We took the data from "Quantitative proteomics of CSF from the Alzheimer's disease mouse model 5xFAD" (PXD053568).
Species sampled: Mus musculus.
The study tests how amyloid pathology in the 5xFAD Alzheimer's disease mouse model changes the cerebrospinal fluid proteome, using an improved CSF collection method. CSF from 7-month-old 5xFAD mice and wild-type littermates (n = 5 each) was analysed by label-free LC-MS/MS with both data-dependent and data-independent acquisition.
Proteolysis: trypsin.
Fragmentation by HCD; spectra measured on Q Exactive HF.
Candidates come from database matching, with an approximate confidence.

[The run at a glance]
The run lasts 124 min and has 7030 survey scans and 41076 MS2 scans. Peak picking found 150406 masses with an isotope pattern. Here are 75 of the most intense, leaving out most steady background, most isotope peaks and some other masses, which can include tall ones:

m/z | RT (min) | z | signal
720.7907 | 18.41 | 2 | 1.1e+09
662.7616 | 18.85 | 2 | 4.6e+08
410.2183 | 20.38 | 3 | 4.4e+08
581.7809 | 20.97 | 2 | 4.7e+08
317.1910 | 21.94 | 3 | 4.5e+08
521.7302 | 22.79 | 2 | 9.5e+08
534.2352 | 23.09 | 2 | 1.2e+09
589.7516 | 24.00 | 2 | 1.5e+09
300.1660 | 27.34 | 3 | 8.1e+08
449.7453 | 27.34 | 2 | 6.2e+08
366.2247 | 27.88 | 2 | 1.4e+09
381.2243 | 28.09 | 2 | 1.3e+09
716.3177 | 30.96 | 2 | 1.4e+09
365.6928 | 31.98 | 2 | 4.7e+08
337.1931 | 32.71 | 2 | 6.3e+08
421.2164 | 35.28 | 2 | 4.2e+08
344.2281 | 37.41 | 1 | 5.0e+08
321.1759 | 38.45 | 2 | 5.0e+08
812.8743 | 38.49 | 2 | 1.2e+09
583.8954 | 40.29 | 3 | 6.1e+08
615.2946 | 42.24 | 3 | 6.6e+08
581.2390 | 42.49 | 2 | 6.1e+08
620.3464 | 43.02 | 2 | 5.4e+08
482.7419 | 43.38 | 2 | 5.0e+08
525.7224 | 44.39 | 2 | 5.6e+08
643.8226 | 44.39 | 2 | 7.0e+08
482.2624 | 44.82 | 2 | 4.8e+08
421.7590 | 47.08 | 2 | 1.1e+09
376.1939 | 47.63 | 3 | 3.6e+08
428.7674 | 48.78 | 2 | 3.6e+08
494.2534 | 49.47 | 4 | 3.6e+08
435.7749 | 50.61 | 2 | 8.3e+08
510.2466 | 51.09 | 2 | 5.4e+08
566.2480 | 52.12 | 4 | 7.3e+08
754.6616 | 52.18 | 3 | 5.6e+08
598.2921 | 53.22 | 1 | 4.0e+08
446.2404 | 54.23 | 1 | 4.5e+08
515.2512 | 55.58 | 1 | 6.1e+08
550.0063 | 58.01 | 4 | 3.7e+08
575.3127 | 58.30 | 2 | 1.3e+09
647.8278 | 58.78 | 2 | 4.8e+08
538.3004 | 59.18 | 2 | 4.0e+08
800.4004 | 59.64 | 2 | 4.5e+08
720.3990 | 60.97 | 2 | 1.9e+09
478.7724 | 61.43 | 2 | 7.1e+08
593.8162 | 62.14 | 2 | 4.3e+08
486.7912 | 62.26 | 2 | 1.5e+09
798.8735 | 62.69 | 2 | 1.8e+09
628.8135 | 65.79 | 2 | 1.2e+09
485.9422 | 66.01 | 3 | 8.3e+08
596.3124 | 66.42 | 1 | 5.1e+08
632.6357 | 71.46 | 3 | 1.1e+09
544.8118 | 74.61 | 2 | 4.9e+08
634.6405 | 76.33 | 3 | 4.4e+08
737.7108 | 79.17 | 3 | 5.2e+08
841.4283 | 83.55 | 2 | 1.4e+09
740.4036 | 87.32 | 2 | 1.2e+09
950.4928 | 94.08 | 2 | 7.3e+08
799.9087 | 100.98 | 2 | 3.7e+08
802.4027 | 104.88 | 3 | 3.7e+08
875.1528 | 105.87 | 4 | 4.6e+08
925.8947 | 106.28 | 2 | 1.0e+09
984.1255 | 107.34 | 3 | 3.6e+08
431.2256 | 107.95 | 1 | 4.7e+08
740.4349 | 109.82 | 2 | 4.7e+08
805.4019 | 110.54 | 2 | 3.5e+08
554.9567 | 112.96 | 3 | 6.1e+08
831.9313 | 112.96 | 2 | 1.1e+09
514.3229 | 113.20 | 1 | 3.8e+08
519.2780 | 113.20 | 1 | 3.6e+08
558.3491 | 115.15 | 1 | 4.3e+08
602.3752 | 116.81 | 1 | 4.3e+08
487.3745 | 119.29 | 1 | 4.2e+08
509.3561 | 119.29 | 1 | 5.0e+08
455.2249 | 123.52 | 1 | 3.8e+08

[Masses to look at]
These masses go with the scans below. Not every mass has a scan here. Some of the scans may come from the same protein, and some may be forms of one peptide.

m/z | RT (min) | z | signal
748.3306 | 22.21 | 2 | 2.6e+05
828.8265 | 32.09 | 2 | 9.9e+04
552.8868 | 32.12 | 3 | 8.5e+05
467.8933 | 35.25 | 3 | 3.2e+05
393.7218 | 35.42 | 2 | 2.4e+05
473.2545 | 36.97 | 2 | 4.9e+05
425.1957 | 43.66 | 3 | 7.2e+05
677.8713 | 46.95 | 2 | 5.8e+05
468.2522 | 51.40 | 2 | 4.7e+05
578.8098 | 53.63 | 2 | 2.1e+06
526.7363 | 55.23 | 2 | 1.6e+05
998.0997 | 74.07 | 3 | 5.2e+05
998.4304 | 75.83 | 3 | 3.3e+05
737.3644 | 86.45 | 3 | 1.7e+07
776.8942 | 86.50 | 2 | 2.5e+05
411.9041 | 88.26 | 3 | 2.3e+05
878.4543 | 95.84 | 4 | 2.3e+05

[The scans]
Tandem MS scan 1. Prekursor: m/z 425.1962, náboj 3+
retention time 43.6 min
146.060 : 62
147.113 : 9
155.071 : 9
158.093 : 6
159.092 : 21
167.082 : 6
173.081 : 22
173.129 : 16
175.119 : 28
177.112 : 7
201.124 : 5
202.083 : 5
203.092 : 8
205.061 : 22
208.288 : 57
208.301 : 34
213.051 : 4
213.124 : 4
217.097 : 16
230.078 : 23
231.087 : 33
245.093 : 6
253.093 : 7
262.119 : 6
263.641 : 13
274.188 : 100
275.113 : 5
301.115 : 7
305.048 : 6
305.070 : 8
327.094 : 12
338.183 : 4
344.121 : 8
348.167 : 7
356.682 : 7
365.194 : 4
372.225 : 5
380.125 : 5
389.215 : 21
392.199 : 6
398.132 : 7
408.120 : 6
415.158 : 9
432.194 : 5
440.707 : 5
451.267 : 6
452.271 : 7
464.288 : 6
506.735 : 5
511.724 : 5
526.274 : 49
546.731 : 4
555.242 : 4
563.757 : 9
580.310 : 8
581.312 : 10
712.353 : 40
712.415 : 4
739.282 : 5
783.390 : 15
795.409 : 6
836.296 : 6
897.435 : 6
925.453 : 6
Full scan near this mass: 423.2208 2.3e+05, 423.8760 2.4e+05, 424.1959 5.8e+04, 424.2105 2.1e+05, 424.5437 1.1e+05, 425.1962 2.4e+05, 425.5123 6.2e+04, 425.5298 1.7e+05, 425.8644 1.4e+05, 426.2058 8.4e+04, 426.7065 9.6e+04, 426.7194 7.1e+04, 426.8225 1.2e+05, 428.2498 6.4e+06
Assigned peaks: 175.119 is y1 +R, 274.188 is y2 +V, 389.215 is y3 +D, 526.274 is y4 +H, 263.641 is y4++, 712.353 is y5 +W, 356.682 is y5++, 783.390 is y6 +A, 392.199 is y6++, 897.435 is y7 +N, 506.735 is y8++ +D, 563.757 is y9++ +N, 262.119 is b2 +FN, 158.093 is y1-NH3, 348.167 is y5-NH3++, 440.707 is y7-NH3++, 555.242 is y9-NH3++, 245.093 is b2-NH3, 202.083 is internal-ND-CO, 230.078 is internal-ND, 253.093 is internal-HD, 301.115 is internal-DNA, 344.121 is internal-NDN, 415.158 is internal-NDNA, 159.092 is imm. W
ID: FNDNAWHDVR
P(correct): 99%
Protein: Neurexin-2 (Nrxn2, E9Q7X7)

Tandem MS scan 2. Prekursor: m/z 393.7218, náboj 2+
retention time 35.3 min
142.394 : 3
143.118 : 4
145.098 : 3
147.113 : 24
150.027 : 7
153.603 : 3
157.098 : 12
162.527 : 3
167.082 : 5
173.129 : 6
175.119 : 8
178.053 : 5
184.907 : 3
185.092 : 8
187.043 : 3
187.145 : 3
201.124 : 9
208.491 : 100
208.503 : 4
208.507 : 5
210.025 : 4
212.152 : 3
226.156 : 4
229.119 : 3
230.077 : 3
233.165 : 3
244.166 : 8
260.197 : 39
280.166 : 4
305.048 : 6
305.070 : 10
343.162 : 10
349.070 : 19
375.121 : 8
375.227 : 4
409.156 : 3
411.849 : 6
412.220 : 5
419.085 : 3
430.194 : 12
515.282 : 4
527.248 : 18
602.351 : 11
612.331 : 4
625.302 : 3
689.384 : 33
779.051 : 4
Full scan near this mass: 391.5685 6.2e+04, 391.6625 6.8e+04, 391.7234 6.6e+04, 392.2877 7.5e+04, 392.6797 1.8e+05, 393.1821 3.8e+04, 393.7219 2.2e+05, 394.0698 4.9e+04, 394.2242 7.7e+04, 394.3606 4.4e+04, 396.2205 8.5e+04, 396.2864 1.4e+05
Assigned peaks: 147.113 is y1 +K, 260.197 is y2 +I, 375.227 is y3 +D, 602.351 is y5 +LN, 689.384 is y6 +S, 185.092 is b2 +PS, 412.220 is b4 +LN, 527.248 is b5 +D, 167.082 is b2-H2O, 280.166 is b3-H2O, 157.098 is a2, 343.162 is internal-LND, 430.194 is internal-SLND
ID: PSLNDIK
P(correct): 80%

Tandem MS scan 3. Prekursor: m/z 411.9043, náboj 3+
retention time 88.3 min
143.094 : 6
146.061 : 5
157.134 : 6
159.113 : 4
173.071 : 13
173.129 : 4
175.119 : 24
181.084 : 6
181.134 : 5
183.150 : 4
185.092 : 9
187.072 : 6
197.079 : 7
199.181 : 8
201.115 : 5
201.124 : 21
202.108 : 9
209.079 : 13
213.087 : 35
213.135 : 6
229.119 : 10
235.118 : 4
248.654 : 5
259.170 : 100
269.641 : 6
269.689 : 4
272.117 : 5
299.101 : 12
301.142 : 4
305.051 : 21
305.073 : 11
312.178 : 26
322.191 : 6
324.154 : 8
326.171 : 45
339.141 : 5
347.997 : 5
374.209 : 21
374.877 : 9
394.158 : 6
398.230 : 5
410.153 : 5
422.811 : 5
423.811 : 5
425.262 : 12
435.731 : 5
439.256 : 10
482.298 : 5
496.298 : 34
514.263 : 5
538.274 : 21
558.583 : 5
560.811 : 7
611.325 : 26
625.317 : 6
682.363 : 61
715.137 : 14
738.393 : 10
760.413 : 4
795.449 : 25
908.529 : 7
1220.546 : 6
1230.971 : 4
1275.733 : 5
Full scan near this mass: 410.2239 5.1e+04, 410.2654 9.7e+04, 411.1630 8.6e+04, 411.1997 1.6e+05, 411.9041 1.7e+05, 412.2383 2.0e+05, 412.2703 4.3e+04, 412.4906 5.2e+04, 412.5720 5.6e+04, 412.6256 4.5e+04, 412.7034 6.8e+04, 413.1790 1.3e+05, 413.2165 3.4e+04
Assigned peaks: 175.119 is y1 +R, 312.178 is y2 +H, 425.262 is y3 +L, 213.135 is y3++, 496.298 is y4 +A, 248.654 is y4++, 611.325 is y5 +D, 682.363 is y6 +A, 795.449 is y7 +I, 398.230 is y7++, 908.529 is y8 +L, 560.811 is y10++ +PD, 374.209 is y10+++, 326.171 is b3 +LPD, 439.256 is b4 +L, 183.150 is a2, 625.317 is internal-PDLIAD
ID: LPDLIADALHR
P(correct): 99%
Protein: Neurexin-2 (Nrxn2, E9Q7X7)

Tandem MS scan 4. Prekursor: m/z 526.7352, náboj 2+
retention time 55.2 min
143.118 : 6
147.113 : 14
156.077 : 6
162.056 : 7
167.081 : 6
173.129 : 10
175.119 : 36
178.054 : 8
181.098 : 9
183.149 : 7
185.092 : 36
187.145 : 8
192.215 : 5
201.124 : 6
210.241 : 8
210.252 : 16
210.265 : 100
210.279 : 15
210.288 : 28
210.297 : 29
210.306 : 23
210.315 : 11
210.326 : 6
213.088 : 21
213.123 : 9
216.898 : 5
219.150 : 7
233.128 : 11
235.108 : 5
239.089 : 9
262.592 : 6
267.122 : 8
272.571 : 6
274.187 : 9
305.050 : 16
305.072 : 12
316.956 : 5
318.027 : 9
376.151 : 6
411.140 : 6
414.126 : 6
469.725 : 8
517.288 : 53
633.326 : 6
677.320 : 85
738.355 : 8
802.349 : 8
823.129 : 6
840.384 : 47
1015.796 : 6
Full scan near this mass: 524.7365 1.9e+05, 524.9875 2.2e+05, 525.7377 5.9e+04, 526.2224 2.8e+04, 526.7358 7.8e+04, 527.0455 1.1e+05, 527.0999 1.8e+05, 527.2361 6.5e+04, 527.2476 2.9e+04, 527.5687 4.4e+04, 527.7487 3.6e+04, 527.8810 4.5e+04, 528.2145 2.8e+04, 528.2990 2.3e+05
Assigned peaks: 175.119 is y1 +R, 274.187 is y2 +V, 517.288 is y4 +GW, 677.320 is y5 +C[+57.0215], 840.384 is y6 +Y, 213.088 is b2 +DP, 376.151 is b3 +Y, 185.092 is a2
ID: DPYC[+57.0215]GWVR
P(correct): 98%
Protein: Semaphorin-6A (Sema6a, O35464)

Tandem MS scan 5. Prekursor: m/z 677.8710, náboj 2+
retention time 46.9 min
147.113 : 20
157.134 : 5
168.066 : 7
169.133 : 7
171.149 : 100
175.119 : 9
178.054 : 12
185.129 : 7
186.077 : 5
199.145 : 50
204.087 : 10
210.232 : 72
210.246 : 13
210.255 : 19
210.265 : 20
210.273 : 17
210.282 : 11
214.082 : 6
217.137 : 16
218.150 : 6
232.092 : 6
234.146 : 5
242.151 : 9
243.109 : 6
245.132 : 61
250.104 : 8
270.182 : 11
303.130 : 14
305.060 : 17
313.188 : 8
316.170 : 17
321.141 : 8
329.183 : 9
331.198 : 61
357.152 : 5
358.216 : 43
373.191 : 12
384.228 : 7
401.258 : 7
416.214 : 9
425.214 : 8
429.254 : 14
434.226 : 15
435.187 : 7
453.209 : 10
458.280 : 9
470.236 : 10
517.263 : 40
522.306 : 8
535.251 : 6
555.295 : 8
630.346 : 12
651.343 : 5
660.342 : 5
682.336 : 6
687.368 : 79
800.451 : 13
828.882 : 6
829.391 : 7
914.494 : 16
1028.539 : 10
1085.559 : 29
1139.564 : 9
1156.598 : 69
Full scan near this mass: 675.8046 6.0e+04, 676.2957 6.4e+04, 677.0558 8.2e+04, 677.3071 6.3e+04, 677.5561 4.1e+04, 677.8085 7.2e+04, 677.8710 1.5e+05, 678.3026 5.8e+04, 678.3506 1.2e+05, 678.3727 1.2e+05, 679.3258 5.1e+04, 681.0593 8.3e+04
Assigned peaks: 147.113 is y1 +K, 234.146 is y2 +S, 331.198 is y3 +P, 517.263 is y5 +GE, 630.346 is y6 +I, 687.368 is y7 +G, 800.451 is y8 +I, 914.494 is y9 +N, 1028.539 is y10 +N, 1085.559 is y11 +G, 1156.598 is y12 +A, 199.145 is b2 +VV, 270.182 is b3 +A, 555.295 is b6 +GNN, 313.188 is y3-H2O, 1139.564 is y12-NH3, 651.343 is b7-NH3, 171.149 is a2, 243.109 is internal-AGN, 357.152 is internal-AGNN
ID: VVAGNNIGIGEPSK
P(correct): 99%
Protein: Contactin-6 (Cntn6, Q9JMB8)

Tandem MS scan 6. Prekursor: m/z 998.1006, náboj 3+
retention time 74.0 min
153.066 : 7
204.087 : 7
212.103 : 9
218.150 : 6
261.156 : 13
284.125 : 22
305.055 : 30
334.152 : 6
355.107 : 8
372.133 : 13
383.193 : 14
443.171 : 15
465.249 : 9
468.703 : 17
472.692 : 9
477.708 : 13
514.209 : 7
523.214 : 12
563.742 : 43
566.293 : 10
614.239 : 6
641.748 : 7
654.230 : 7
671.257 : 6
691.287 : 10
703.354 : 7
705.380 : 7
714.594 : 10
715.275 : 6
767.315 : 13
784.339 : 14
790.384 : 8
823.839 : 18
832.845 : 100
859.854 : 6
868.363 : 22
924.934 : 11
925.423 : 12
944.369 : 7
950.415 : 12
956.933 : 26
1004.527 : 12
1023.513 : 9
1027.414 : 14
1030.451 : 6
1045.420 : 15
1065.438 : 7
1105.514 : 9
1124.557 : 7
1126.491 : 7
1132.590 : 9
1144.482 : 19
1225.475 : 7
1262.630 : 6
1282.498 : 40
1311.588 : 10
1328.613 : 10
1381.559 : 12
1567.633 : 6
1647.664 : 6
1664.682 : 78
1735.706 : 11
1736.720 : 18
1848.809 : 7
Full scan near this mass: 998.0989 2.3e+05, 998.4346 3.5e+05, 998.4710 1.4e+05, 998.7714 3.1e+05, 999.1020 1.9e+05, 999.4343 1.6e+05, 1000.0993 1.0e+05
Assigned peaks: 261.156 is y3 +GGK, 465.249 is y5 +GF, 566.293 is y6 +T, 703.354 is y7 +H, 790.384 is y8 +S, 950.415 is y9 +C[+57.0215], 1065.438 is y10 +D, 1225.475 is y11 +C[+57.0215], 1282.498 is y12 +G, 641.748 is y12++, 1381.559 is y13 +V, 691.287 is y13++, 1567.633 is y15 +GE, 1664.682 is y16 +P, 832.845 is y16++, 1735.706 is y17 +A, 868.363 is y17++, 1848.809 is y18 +L, 212.103 is b2 +NP, 372.133 is b3 +C[+57.0215], 443.171 is b4 +A, 614.239 is b6 +NG, 671.257 is b7 +G, 784.339 is b8 +L, 944.369 is b9 +C[+57.0215], 1045.420 is b10 +T, 1144.482 is b11 +V, 1328.613 is b13 +LA, 1647.664 is y16-NH3, 823.839 is y16-H2O++, 859.854 is y17-NH3++, 355.107 is b3-NH3, 654.230 is b7-NH3, 767.315 is b8-NH3, 1027.414 is b10-H2O, 1126.491 is b11-H2O, 1311.588 is b13-NH3, 284.125 is internal-PGE, 383.193 is internal-PGEV, 1736.720 is y17 iso1
ID: NPC[+57.0215]ANGGLC[+57.0215]TVLAPGEVGC[+57.0215]DC[+57.0215]SHTGFGGK
P(correct): 95%
Protein: Neurexin-2 (Nrxn2, E9Q7X7)

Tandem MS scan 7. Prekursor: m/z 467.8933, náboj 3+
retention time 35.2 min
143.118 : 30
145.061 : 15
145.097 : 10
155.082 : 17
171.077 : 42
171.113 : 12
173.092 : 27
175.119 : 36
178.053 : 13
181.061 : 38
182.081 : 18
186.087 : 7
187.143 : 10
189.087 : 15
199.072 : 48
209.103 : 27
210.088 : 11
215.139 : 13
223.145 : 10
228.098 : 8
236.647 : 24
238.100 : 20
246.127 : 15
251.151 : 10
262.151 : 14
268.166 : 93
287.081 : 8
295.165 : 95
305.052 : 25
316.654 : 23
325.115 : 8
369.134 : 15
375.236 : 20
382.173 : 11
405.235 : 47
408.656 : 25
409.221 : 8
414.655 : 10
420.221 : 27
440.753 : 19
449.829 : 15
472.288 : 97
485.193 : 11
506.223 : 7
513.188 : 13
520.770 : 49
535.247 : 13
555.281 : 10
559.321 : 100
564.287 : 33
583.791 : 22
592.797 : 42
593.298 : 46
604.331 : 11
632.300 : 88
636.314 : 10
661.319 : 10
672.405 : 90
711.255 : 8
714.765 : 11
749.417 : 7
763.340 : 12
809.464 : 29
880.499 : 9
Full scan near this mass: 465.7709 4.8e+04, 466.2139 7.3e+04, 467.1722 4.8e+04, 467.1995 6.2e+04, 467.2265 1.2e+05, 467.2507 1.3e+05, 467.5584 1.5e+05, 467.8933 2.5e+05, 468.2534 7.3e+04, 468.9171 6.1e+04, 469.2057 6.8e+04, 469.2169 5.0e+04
Assigned peaks: 175.119 is y1 +R, 262.151 is y2 +S, 375.236 is y3 +L, 472.288 is y4 +P, 236.647 is y4++, 559.321 is y5 +S, 672.405 is y6 +L, 809.464 is y7 +H, 405.235 is y7++, 880.499 is y8 +A, 440.753 is y8++, 520.770 is y9++ +C[+57.0215], 564.287 is y10++ +S, 592.797 is y11++ +G, 636.314 is y12++ +S, 555.281 is y10-H2O++, 583.791 is y11-H2O++, 199.072 is b2-H2O, 711.255 is b7-H2O, 189.087 is a2, 145.061 is internal-SG, 209.103 is internal-AH, 251.151 is internal-HL, 369.134 is internal-C[+57.0215]AH, 409.221 is internal-AHLS, 593.298 is y11++ iso1
ID: ESGSC[+57.0215]AHLSPLSR via the M+1 peak
P(correct): 99%
Protein: Semaphorin-6A (Sema6a, O35464)

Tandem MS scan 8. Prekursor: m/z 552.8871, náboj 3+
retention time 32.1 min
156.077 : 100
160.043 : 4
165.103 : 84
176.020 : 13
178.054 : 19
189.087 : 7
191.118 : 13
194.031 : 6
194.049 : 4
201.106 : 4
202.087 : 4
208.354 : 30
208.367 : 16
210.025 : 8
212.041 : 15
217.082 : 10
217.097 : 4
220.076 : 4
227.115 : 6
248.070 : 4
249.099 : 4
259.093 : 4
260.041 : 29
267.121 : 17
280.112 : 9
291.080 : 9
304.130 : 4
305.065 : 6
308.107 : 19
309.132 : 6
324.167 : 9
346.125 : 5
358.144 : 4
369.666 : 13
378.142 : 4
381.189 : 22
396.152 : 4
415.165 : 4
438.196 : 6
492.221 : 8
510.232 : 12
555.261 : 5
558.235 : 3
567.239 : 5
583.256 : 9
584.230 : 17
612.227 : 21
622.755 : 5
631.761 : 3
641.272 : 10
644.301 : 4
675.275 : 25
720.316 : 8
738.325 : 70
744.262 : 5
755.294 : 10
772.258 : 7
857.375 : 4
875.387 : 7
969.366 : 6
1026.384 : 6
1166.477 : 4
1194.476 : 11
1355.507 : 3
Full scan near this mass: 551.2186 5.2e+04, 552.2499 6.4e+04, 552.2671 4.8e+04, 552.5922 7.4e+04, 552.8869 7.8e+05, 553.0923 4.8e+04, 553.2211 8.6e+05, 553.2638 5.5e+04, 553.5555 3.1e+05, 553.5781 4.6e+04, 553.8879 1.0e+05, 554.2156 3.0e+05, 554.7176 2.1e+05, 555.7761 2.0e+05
Assigned peaks: 156.077 is y1 +H, 227.115 is y2 +A, 324.167 is y3 +P, 381.189 is y4 +G, 510.232 is y5 +E, 641.272 is y6 +M, 738.325 is y7 +P, 369.666 is y7++, 875.387 is y8 +H, 438.196 is y8++, 567.239 is y10++ +EE, 631.761 is y11++ +E, 675.275 is y12++ +S, 755.294 is y13++ +C[+57.0215], 308.107 is b2 +FC[+57.0215], 492.221 is y5-H2O, 720.316 is y7-H2O, 857.375 is y8-H2O, 558.235 is y10-H2O++, 622.755 is y11-H2O++, 280.112 is a2, 189.087 is internal-SE-CO, 217.082 is internal-SE, 220.076 is internal-C[+57.0215]S-CO, 248.070 is internal-C[+57.0215]S, 259.093 is internal-EE, 346.125 is internal-SEE, 358.144 is internal-PME, 378.142 is internal-EEH-H2O, 396.152 is internal-EEH, 415.165 is internal-PMEG, 583.256 is internal-PMEGPA
ID: FC[+57.0215]SEEEHPMEGPAH
P(correct): 99%
Protein: Neurexin-2 (Nrxn2, E9Q7X7)

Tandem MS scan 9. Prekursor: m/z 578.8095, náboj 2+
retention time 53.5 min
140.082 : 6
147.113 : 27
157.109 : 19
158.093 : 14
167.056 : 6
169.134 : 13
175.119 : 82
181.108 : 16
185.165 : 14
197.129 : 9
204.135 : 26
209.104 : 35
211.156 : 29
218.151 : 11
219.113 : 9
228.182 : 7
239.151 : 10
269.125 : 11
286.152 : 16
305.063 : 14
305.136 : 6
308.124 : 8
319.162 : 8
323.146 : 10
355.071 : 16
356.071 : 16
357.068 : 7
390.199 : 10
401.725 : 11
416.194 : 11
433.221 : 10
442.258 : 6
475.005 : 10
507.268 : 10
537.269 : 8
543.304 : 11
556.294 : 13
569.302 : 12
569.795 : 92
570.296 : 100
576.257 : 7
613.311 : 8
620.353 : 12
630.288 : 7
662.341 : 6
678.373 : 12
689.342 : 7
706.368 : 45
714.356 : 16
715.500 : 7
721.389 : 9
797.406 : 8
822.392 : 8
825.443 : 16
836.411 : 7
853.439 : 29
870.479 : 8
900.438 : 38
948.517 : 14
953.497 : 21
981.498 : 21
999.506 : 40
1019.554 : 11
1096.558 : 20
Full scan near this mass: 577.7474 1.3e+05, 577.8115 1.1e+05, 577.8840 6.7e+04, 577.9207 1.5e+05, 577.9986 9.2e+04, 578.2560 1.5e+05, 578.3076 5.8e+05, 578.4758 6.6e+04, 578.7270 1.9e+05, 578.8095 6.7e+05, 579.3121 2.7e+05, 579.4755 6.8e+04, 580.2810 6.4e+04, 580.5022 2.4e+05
Assigned peaks: 147.113 is y1 +K, 204.135 is y2 +G, 319.162 is y3 +D, 390.199 is y4 +A, 537.269 is y5 +F, 721.389 is y7 +AL, 948.517 is y9 +NI, 1019.554 is y10 +A, 209.104 is b2 +HA, 323.146 is b3 +N, 507.268 is b5 +IA, 620.353 is b6 +L, 305.136 is b3-H2O, 181.108 is a2, 570.296 is precursor-NH3++
ID: HANIALFADGK
P(correct): 99%
Protein: Semaphorin-6A (Sema6a, O35464)
Looks chimeric with: RVWTYFQR (2+, m/z 578.31): 175.119 is y1, 442.258 is b3, 543.304 is b4, 613.311 is y4, 706.368 is b5, 714.356 is y5, 853.439 is b6, 900.438 is y6, 981.498 is b7, 999.506 is y7

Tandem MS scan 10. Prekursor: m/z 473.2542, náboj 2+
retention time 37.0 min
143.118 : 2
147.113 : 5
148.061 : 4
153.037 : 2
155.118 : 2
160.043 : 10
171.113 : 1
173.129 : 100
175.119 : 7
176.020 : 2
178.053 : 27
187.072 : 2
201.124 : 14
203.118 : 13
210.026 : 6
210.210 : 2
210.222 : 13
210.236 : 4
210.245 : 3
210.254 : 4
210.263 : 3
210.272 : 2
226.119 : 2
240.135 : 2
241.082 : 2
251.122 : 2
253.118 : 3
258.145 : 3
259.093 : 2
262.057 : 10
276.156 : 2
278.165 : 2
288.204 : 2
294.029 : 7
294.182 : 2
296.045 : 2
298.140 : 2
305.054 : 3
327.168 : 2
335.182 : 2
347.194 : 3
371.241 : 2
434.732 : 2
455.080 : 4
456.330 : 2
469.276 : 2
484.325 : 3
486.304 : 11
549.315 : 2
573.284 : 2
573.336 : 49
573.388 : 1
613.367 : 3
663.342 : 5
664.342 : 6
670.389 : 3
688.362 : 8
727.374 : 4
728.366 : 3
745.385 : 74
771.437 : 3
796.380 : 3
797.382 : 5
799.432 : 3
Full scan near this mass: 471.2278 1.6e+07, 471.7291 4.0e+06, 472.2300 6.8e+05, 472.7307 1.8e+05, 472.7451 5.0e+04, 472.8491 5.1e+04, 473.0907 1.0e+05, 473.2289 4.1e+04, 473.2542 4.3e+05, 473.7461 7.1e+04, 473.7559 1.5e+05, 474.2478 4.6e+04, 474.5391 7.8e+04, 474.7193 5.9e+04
Assigned peaks: 175.119 is y1 +R, 288.204 is y2 +L, 486.304 is y4 +PT, 573.336 is y5 +S, 688.362 is y6 +D, 745.385 is y7 +G, 201.124 is b2 +SL, 258.145 is b3 +G, 371.241 is y3-H2O, 469.276 is y4-NH3, 278.165 is y5-H2O++, 727.374 is y7-H2O, 240.135 is b3-H2O, 173.129 is a2, 143.118 is internal-LG-CO, 171.113 is internal-LG
ID: SLGDSPTLR
P(correct): 99%
Protein: Semaphorin-6A (Sema6a, O35464)

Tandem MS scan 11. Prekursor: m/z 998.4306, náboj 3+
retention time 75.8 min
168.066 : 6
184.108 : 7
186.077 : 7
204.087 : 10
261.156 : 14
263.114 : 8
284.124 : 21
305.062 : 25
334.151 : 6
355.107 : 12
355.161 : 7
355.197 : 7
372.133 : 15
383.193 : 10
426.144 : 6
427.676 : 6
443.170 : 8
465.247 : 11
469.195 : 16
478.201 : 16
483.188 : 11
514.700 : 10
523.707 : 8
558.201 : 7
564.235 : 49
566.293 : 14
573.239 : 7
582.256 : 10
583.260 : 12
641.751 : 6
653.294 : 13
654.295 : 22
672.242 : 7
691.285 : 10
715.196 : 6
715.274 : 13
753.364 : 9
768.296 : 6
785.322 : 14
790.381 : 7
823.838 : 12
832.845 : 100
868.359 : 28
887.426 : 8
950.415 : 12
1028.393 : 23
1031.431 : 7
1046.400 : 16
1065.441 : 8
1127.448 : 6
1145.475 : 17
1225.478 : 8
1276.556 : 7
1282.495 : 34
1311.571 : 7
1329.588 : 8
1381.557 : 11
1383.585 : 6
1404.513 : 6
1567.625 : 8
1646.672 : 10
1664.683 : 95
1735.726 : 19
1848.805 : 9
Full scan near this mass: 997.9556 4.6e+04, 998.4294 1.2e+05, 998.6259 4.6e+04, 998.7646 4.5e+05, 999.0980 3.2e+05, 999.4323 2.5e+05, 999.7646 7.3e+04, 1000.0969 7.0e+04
Relative to scan 6, the neutral mass is about 0.99 Da heavier. Shared peaks include that scan's y13, y13++, y15, y16, y16++, y17, y17++ and y18. Shifted by that mass: scan 6's b7 to 672.242, b8 to 785.322, b10 to 1046.400, b11 to 1145.475, b13 to 1329.588.
Assigned peaks: 261.156 is y3 +GGK, 465.247 is y5 +GF, 566.293 is y6 +T, 790.381 is y8 +SH, 950.415 is y9 +C[+57.0215], 1065.441 is y10 +D, 1225.478 is y11 +C[+57.0215], 1282.495 is y12 +G, 641.751 is y12++, 1381.557 is y13 +V, 691.285 is y13++, 1567.625 is y15 +GE, 1664.683 is y16 +P, 832.845 is y16++, 1735.726 is y17 +A, 868.359 is y17++, 1848.805 is y18 +L, 1311.571 is y26++, 372.133 is b3 +NPC[+57.0215], 443.170 is b4 +A, 558.201 is b5 +N[+0.9840], 672.242 is b7 +GG, 785.322 is b8 +L, 1046.400 is b10 +C[+57.0215]T, 1145.475 is b11 +V, 1329.588 is b13 +LA, 1646.672 is y16-H2O, 823.838 is y16-H2O++, 355.107 is b3-NH3, 426.144 is b4-NH3, 768.296 is b8-NH3, 1028.393 is b10-H2O, 1127.448 is b11-H2O, 184.108 is a2, 284.124 is internal-PGE, 355.161 is internal-APGE, 383.193 is internal-PGEV
ID: NPC[+57.0215]AN[+0.9840]GGLC[+57.0215]TVLAPGEVGC[+57.0215]DC[+57.0215]SHTGFGGK
P(correct): 95%
Protein: Neurexin-2 (Nrxn2, E9Q7X7)

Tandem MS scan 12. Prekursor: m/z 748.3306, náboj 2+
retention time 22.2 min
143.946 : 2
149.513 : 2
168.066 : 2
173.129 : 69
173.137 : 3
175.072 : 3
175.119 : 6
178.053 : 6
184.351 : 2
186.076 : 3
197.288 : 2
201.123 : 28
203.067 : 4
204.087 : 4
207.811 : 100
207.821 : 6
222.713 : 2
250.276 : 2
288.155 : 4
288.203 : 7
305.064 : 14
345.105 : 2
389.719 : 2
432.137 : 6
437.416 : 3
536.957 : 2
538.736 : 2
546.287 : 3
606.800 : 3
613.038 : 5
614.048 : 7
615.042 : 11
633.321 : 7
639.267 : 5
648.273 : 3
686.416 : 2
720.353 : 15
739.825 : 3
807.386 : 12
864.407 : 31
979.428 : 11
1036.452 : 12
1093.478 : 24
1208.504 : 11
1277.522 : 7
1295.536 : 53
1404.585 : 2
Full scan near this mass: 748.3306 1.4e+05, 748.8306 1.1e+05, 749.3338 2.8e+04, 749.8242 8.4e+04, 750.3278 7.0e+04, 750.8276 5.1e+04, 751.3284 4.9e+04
Assigned peaks: 175.119 is y1 +R, 288.203 is y2 +I, 546.287 is y4 +EE, 633.321 is y5 +S, 720.353 is y6 +S, 807.386 is y7 +S, 864.407 is y8 +G, 979.428 is y9 +D, 1036.452 is y10 +G, 1093.478 is y11 +G, 1208.504 is y12 +D, 1295.536 is y13 +S, 648.273 is y13++, 201.123 is b2 +TV, 288.155 is b3 +S, 1277.522 is y13-H2O, 639.267 is y13-H2O++, 173.129 is a2, 175.072 is internal-SS, 203.067 is internal-SD, 345.105 is internal-DGGD
ID: TVSDGGDGSSSEEIR
P(correct): 99%
Protein: Contactin-6 (Cntn6, Q9JMB8)

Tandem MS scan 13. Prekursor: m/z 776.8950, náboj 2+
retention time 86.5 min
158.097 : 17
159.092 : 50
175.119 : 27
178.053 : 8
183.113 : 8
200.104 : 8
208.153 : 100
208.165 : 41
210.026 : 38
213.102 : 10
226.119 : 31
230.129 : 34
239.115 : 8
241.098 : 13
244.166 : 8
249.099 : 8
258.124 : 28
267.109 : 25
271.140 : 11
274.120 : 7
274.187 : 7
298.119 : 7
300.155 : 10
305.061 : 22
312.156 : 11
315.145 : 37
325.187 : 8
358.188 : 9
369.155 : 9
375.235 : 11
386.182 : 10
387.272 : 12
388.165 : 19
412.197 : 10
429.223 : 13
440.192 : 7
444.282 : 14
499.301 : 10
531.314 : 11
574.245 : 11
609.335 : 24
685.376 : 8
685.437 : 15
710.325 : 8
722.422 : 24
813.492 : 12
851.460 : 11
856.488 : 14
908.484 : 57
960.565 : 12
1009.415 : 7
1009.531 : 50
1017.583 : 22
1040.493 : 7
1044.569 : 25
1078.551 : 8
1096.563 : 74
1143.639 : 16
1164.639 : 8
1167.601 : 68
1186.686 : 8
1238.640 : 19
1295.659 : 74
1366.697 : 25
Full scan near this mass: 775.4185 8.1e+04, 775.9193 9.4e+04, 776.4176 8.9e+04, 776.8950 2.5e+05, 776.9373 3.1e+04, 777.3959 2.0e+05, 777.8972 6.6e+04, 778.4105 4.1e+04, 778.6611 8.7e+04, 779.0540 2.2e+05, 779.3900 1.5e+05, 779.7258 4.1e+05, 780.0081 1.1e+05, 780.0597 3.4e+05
Assigned peaks: 175.119 is y1 +R, 375.235 is y3 +SL, 609.335 is y5 +SF, 722.422 is y6 +L, 851.460 is y7 +E, 908.484 is y8 +G, 1009.531 is y9 +T, 1096.563 is y10 +S, 1167.601 is y11 +A, 1238.640 is y12 +A, 1295.659 is y13 +G, 1366.697 is y14 +A, 258.124 is b2 +WA, 315.145 is b3 +G, 386.182 is b4 +A, 1078.551 is y10-H2O, 230.129 is a2, 358.188 is a4, 200.104 is internal-AGA, 271.140 is internal-AGAA, 300.155 is internal-GEL, 159.092 is imm. W
ID: WAGAASTGELSFSLR
P(correct): 99%
Protein: Neurexin-2 (Nrxn2, E9Q7X7)
Looks chimeric with: HEVTGWVLVSPLSK (2+, m/z 776.43): 267.109 is b2, 444.282 is y4, 531.314 is y5, 710.325 is b6, 1186.686 is y11

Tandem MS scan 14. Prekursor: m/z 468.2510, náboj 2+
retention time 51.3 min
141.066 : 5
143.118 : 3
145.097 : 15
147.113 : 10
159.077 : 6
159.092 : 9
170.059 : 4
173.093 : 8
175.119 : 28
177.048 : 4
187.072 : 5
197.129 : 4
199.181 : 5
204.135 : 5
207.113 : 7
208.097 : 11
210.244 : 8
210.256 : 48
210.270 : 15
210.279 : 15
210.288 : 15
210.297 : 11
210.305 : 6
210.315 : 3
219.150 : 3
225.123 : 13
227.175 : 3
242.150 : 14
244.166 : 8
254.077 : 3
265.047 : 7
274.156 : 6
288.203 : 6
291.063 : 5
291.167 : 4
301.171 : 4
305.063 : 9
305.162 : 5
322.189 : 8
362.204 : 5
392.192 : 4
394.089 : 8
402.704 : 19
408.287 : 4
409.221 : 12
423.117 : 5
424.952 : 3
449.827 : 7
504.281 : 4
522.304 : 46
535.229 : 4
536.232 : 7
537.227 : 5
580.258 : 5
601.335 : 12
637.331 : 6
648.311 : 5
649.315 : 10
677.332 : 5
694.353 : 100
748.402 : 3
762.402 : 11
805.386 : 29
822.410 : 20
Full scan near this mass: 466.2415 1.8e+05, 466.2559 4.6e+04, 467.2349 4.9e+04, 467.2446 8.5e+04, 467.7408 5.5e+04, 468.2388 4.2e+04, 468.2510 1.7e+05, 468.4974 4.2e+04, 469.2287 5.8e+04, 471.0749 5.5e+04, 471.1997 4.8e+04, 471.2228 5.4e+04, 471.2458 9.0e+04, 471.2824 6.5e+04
Assigned peaks: 175.119 is y1 +R, 322.189 is y2 +F, 409.221 is y3 +S, 522.304 is y4 +L, 637.331 is y5 +D, 694.353 is y6 +G, 822.410 is y7 +Q, 242.150 is b2 +LQ, 305.162 is y2-NH3, 392.192 is y3-NH3, 677.332 is y6-NH3, 805.386 is y7-NH3, 402.704 is y7-H2O++, 225.123 is b2-NH3
ID: LQGDLSFR
P(correct): 99%
Protein: Neurexin-2 (Nrxn2, E9Q7X7)

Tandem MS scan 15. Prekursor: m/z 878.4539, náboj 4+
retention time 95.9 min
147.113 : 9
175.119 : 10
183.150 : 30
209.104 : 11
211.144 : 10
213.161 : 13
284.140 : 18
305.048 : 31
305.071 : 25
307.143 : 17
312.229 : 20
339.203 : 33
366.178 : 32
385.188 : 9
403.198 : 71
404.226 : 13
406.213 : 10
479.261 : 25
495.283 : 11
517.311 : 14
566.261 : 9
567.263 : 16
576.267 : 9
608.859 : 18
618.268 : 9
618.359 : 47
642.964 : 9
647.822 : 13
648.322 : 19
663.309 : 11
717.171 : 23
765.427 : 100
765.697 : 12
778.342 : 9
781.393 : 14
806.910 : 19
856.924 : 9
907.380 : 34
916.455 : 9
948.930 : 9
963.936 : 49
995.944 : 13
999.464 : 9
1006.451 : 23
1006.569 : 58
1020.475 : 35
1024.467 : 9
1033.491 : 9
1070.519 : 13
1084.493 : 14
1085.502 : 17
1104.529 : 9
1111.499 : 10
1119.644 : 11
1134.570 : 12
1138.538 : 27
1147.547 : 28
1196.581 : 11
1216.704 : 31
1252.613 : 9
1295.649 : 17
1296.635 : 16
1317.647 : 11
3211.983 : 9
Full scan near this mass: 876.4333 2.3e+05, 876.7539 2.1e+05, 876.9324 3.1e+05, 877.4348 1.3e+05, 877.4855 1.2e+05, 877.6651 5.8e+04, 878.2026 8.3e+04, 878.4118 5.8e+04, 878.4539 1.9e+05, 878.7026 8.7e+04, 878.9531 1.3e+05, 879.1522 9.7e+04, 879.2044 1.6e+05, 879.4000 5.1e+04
Assigned peaks: 175.119 is y1 +R, 404.226 is y3 +QT, 517.311 is y4 +I, 618.359 is y5 +T, 765.427 is y6 +F, 1006.569 is y8 +QI, 1216.704 is y10 +PI, 608.859 is y10++, 366.178 is b3 +VEH, 479.261 is b4 +I, 1070.519 is b10, 806.910 is b14++, 1147.547 is b21++, 1252.613 is b23++ +PI, 1138.538 is b21-H2O++, 339.203 is internal-PIQ
ID: VEHISSTTSQLSWRPGPDNNSPIQIFTIQTR via the M+1 peak
P(correct): 90%
Protein: Contactin-6 (Cntn6, Q9JMB8)

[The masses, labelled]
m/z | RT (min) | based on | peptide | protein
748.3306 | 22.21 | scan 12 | TVSDGGDGSSSEEIR | Cntn6
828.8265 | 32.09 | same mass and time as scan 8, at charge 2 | FC[+57.0215]SEEEHPMEGPAH | Nrxn2
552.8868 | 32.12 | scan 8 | FC[+57.0215]SEEEHPMEGPAH | Nrxn2
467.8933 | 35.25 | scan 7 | ESGSC[+57.0215]AHLSPLSR via the M+1 peak | Sema6a
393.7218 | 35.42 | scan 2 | PSLNDIK (uncertain) | -
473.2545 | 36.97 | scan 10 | SLGDSPTLR | Sema6a
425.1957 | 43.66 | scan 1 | FNDNAWHDVR | Nrxn2
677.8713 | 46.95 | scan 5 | VVAGNNIGIGEPSK | Cntn6
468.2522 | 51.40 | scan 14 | LQGDLSFR | Nrxn2
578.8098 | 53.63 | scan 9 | HANIALFADGK | Sema6a
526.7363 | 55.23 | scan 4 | DPYC[+57.0215]GWVR | Sema6a
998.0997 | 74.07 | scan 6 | NPC[+57.0215]ANGGLC[+57.0215]TVLAPGEVGC[+57.0215]DC[+57.0215]SHTGFGGK | Nrxn2
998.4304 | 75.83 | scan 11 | NPC[+57.0215]AN[+0.9840]GGLC[+57.0215]TVLAPGEVGC[+57.0215]DC[+57.0215]SHTGFGGK | Nrxn2
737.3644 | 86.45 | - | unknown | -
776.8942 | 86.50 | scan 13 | WAGAASTGELSFSLR | Nrxn2
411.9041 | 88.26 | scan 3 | LPDLIADALHR | Nrxn2
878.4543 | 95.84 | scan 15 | VEHISSTTSQLSWRPGPDNNSPIQIFTIQTR via the M+1 peak | Cntn6

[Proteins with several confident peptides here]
- Scans 1, 3, 6, 8, 11, 13 and 14: 6 peptides of Neurexin-2 (Nrxn2, E9Q7X7). These scans cover residues 44-58, 211-253, 368-377, 478-485 and 1075-1085 of its 1710 residues.
- Scans 4, 7, 9 and 10: 4 peptides of Semaphorin-6A (Sema6a, O35464). These scans cover residues 171-181, 200-208 and 530-550 of its 1031 residues.
- Scans 5, 12 and 15: 3 peptides of Contactin-6 (Cntn6, Q9JMB8). These scans cover residues 606-636, 675-688 and 976-990 of its 1028 residues.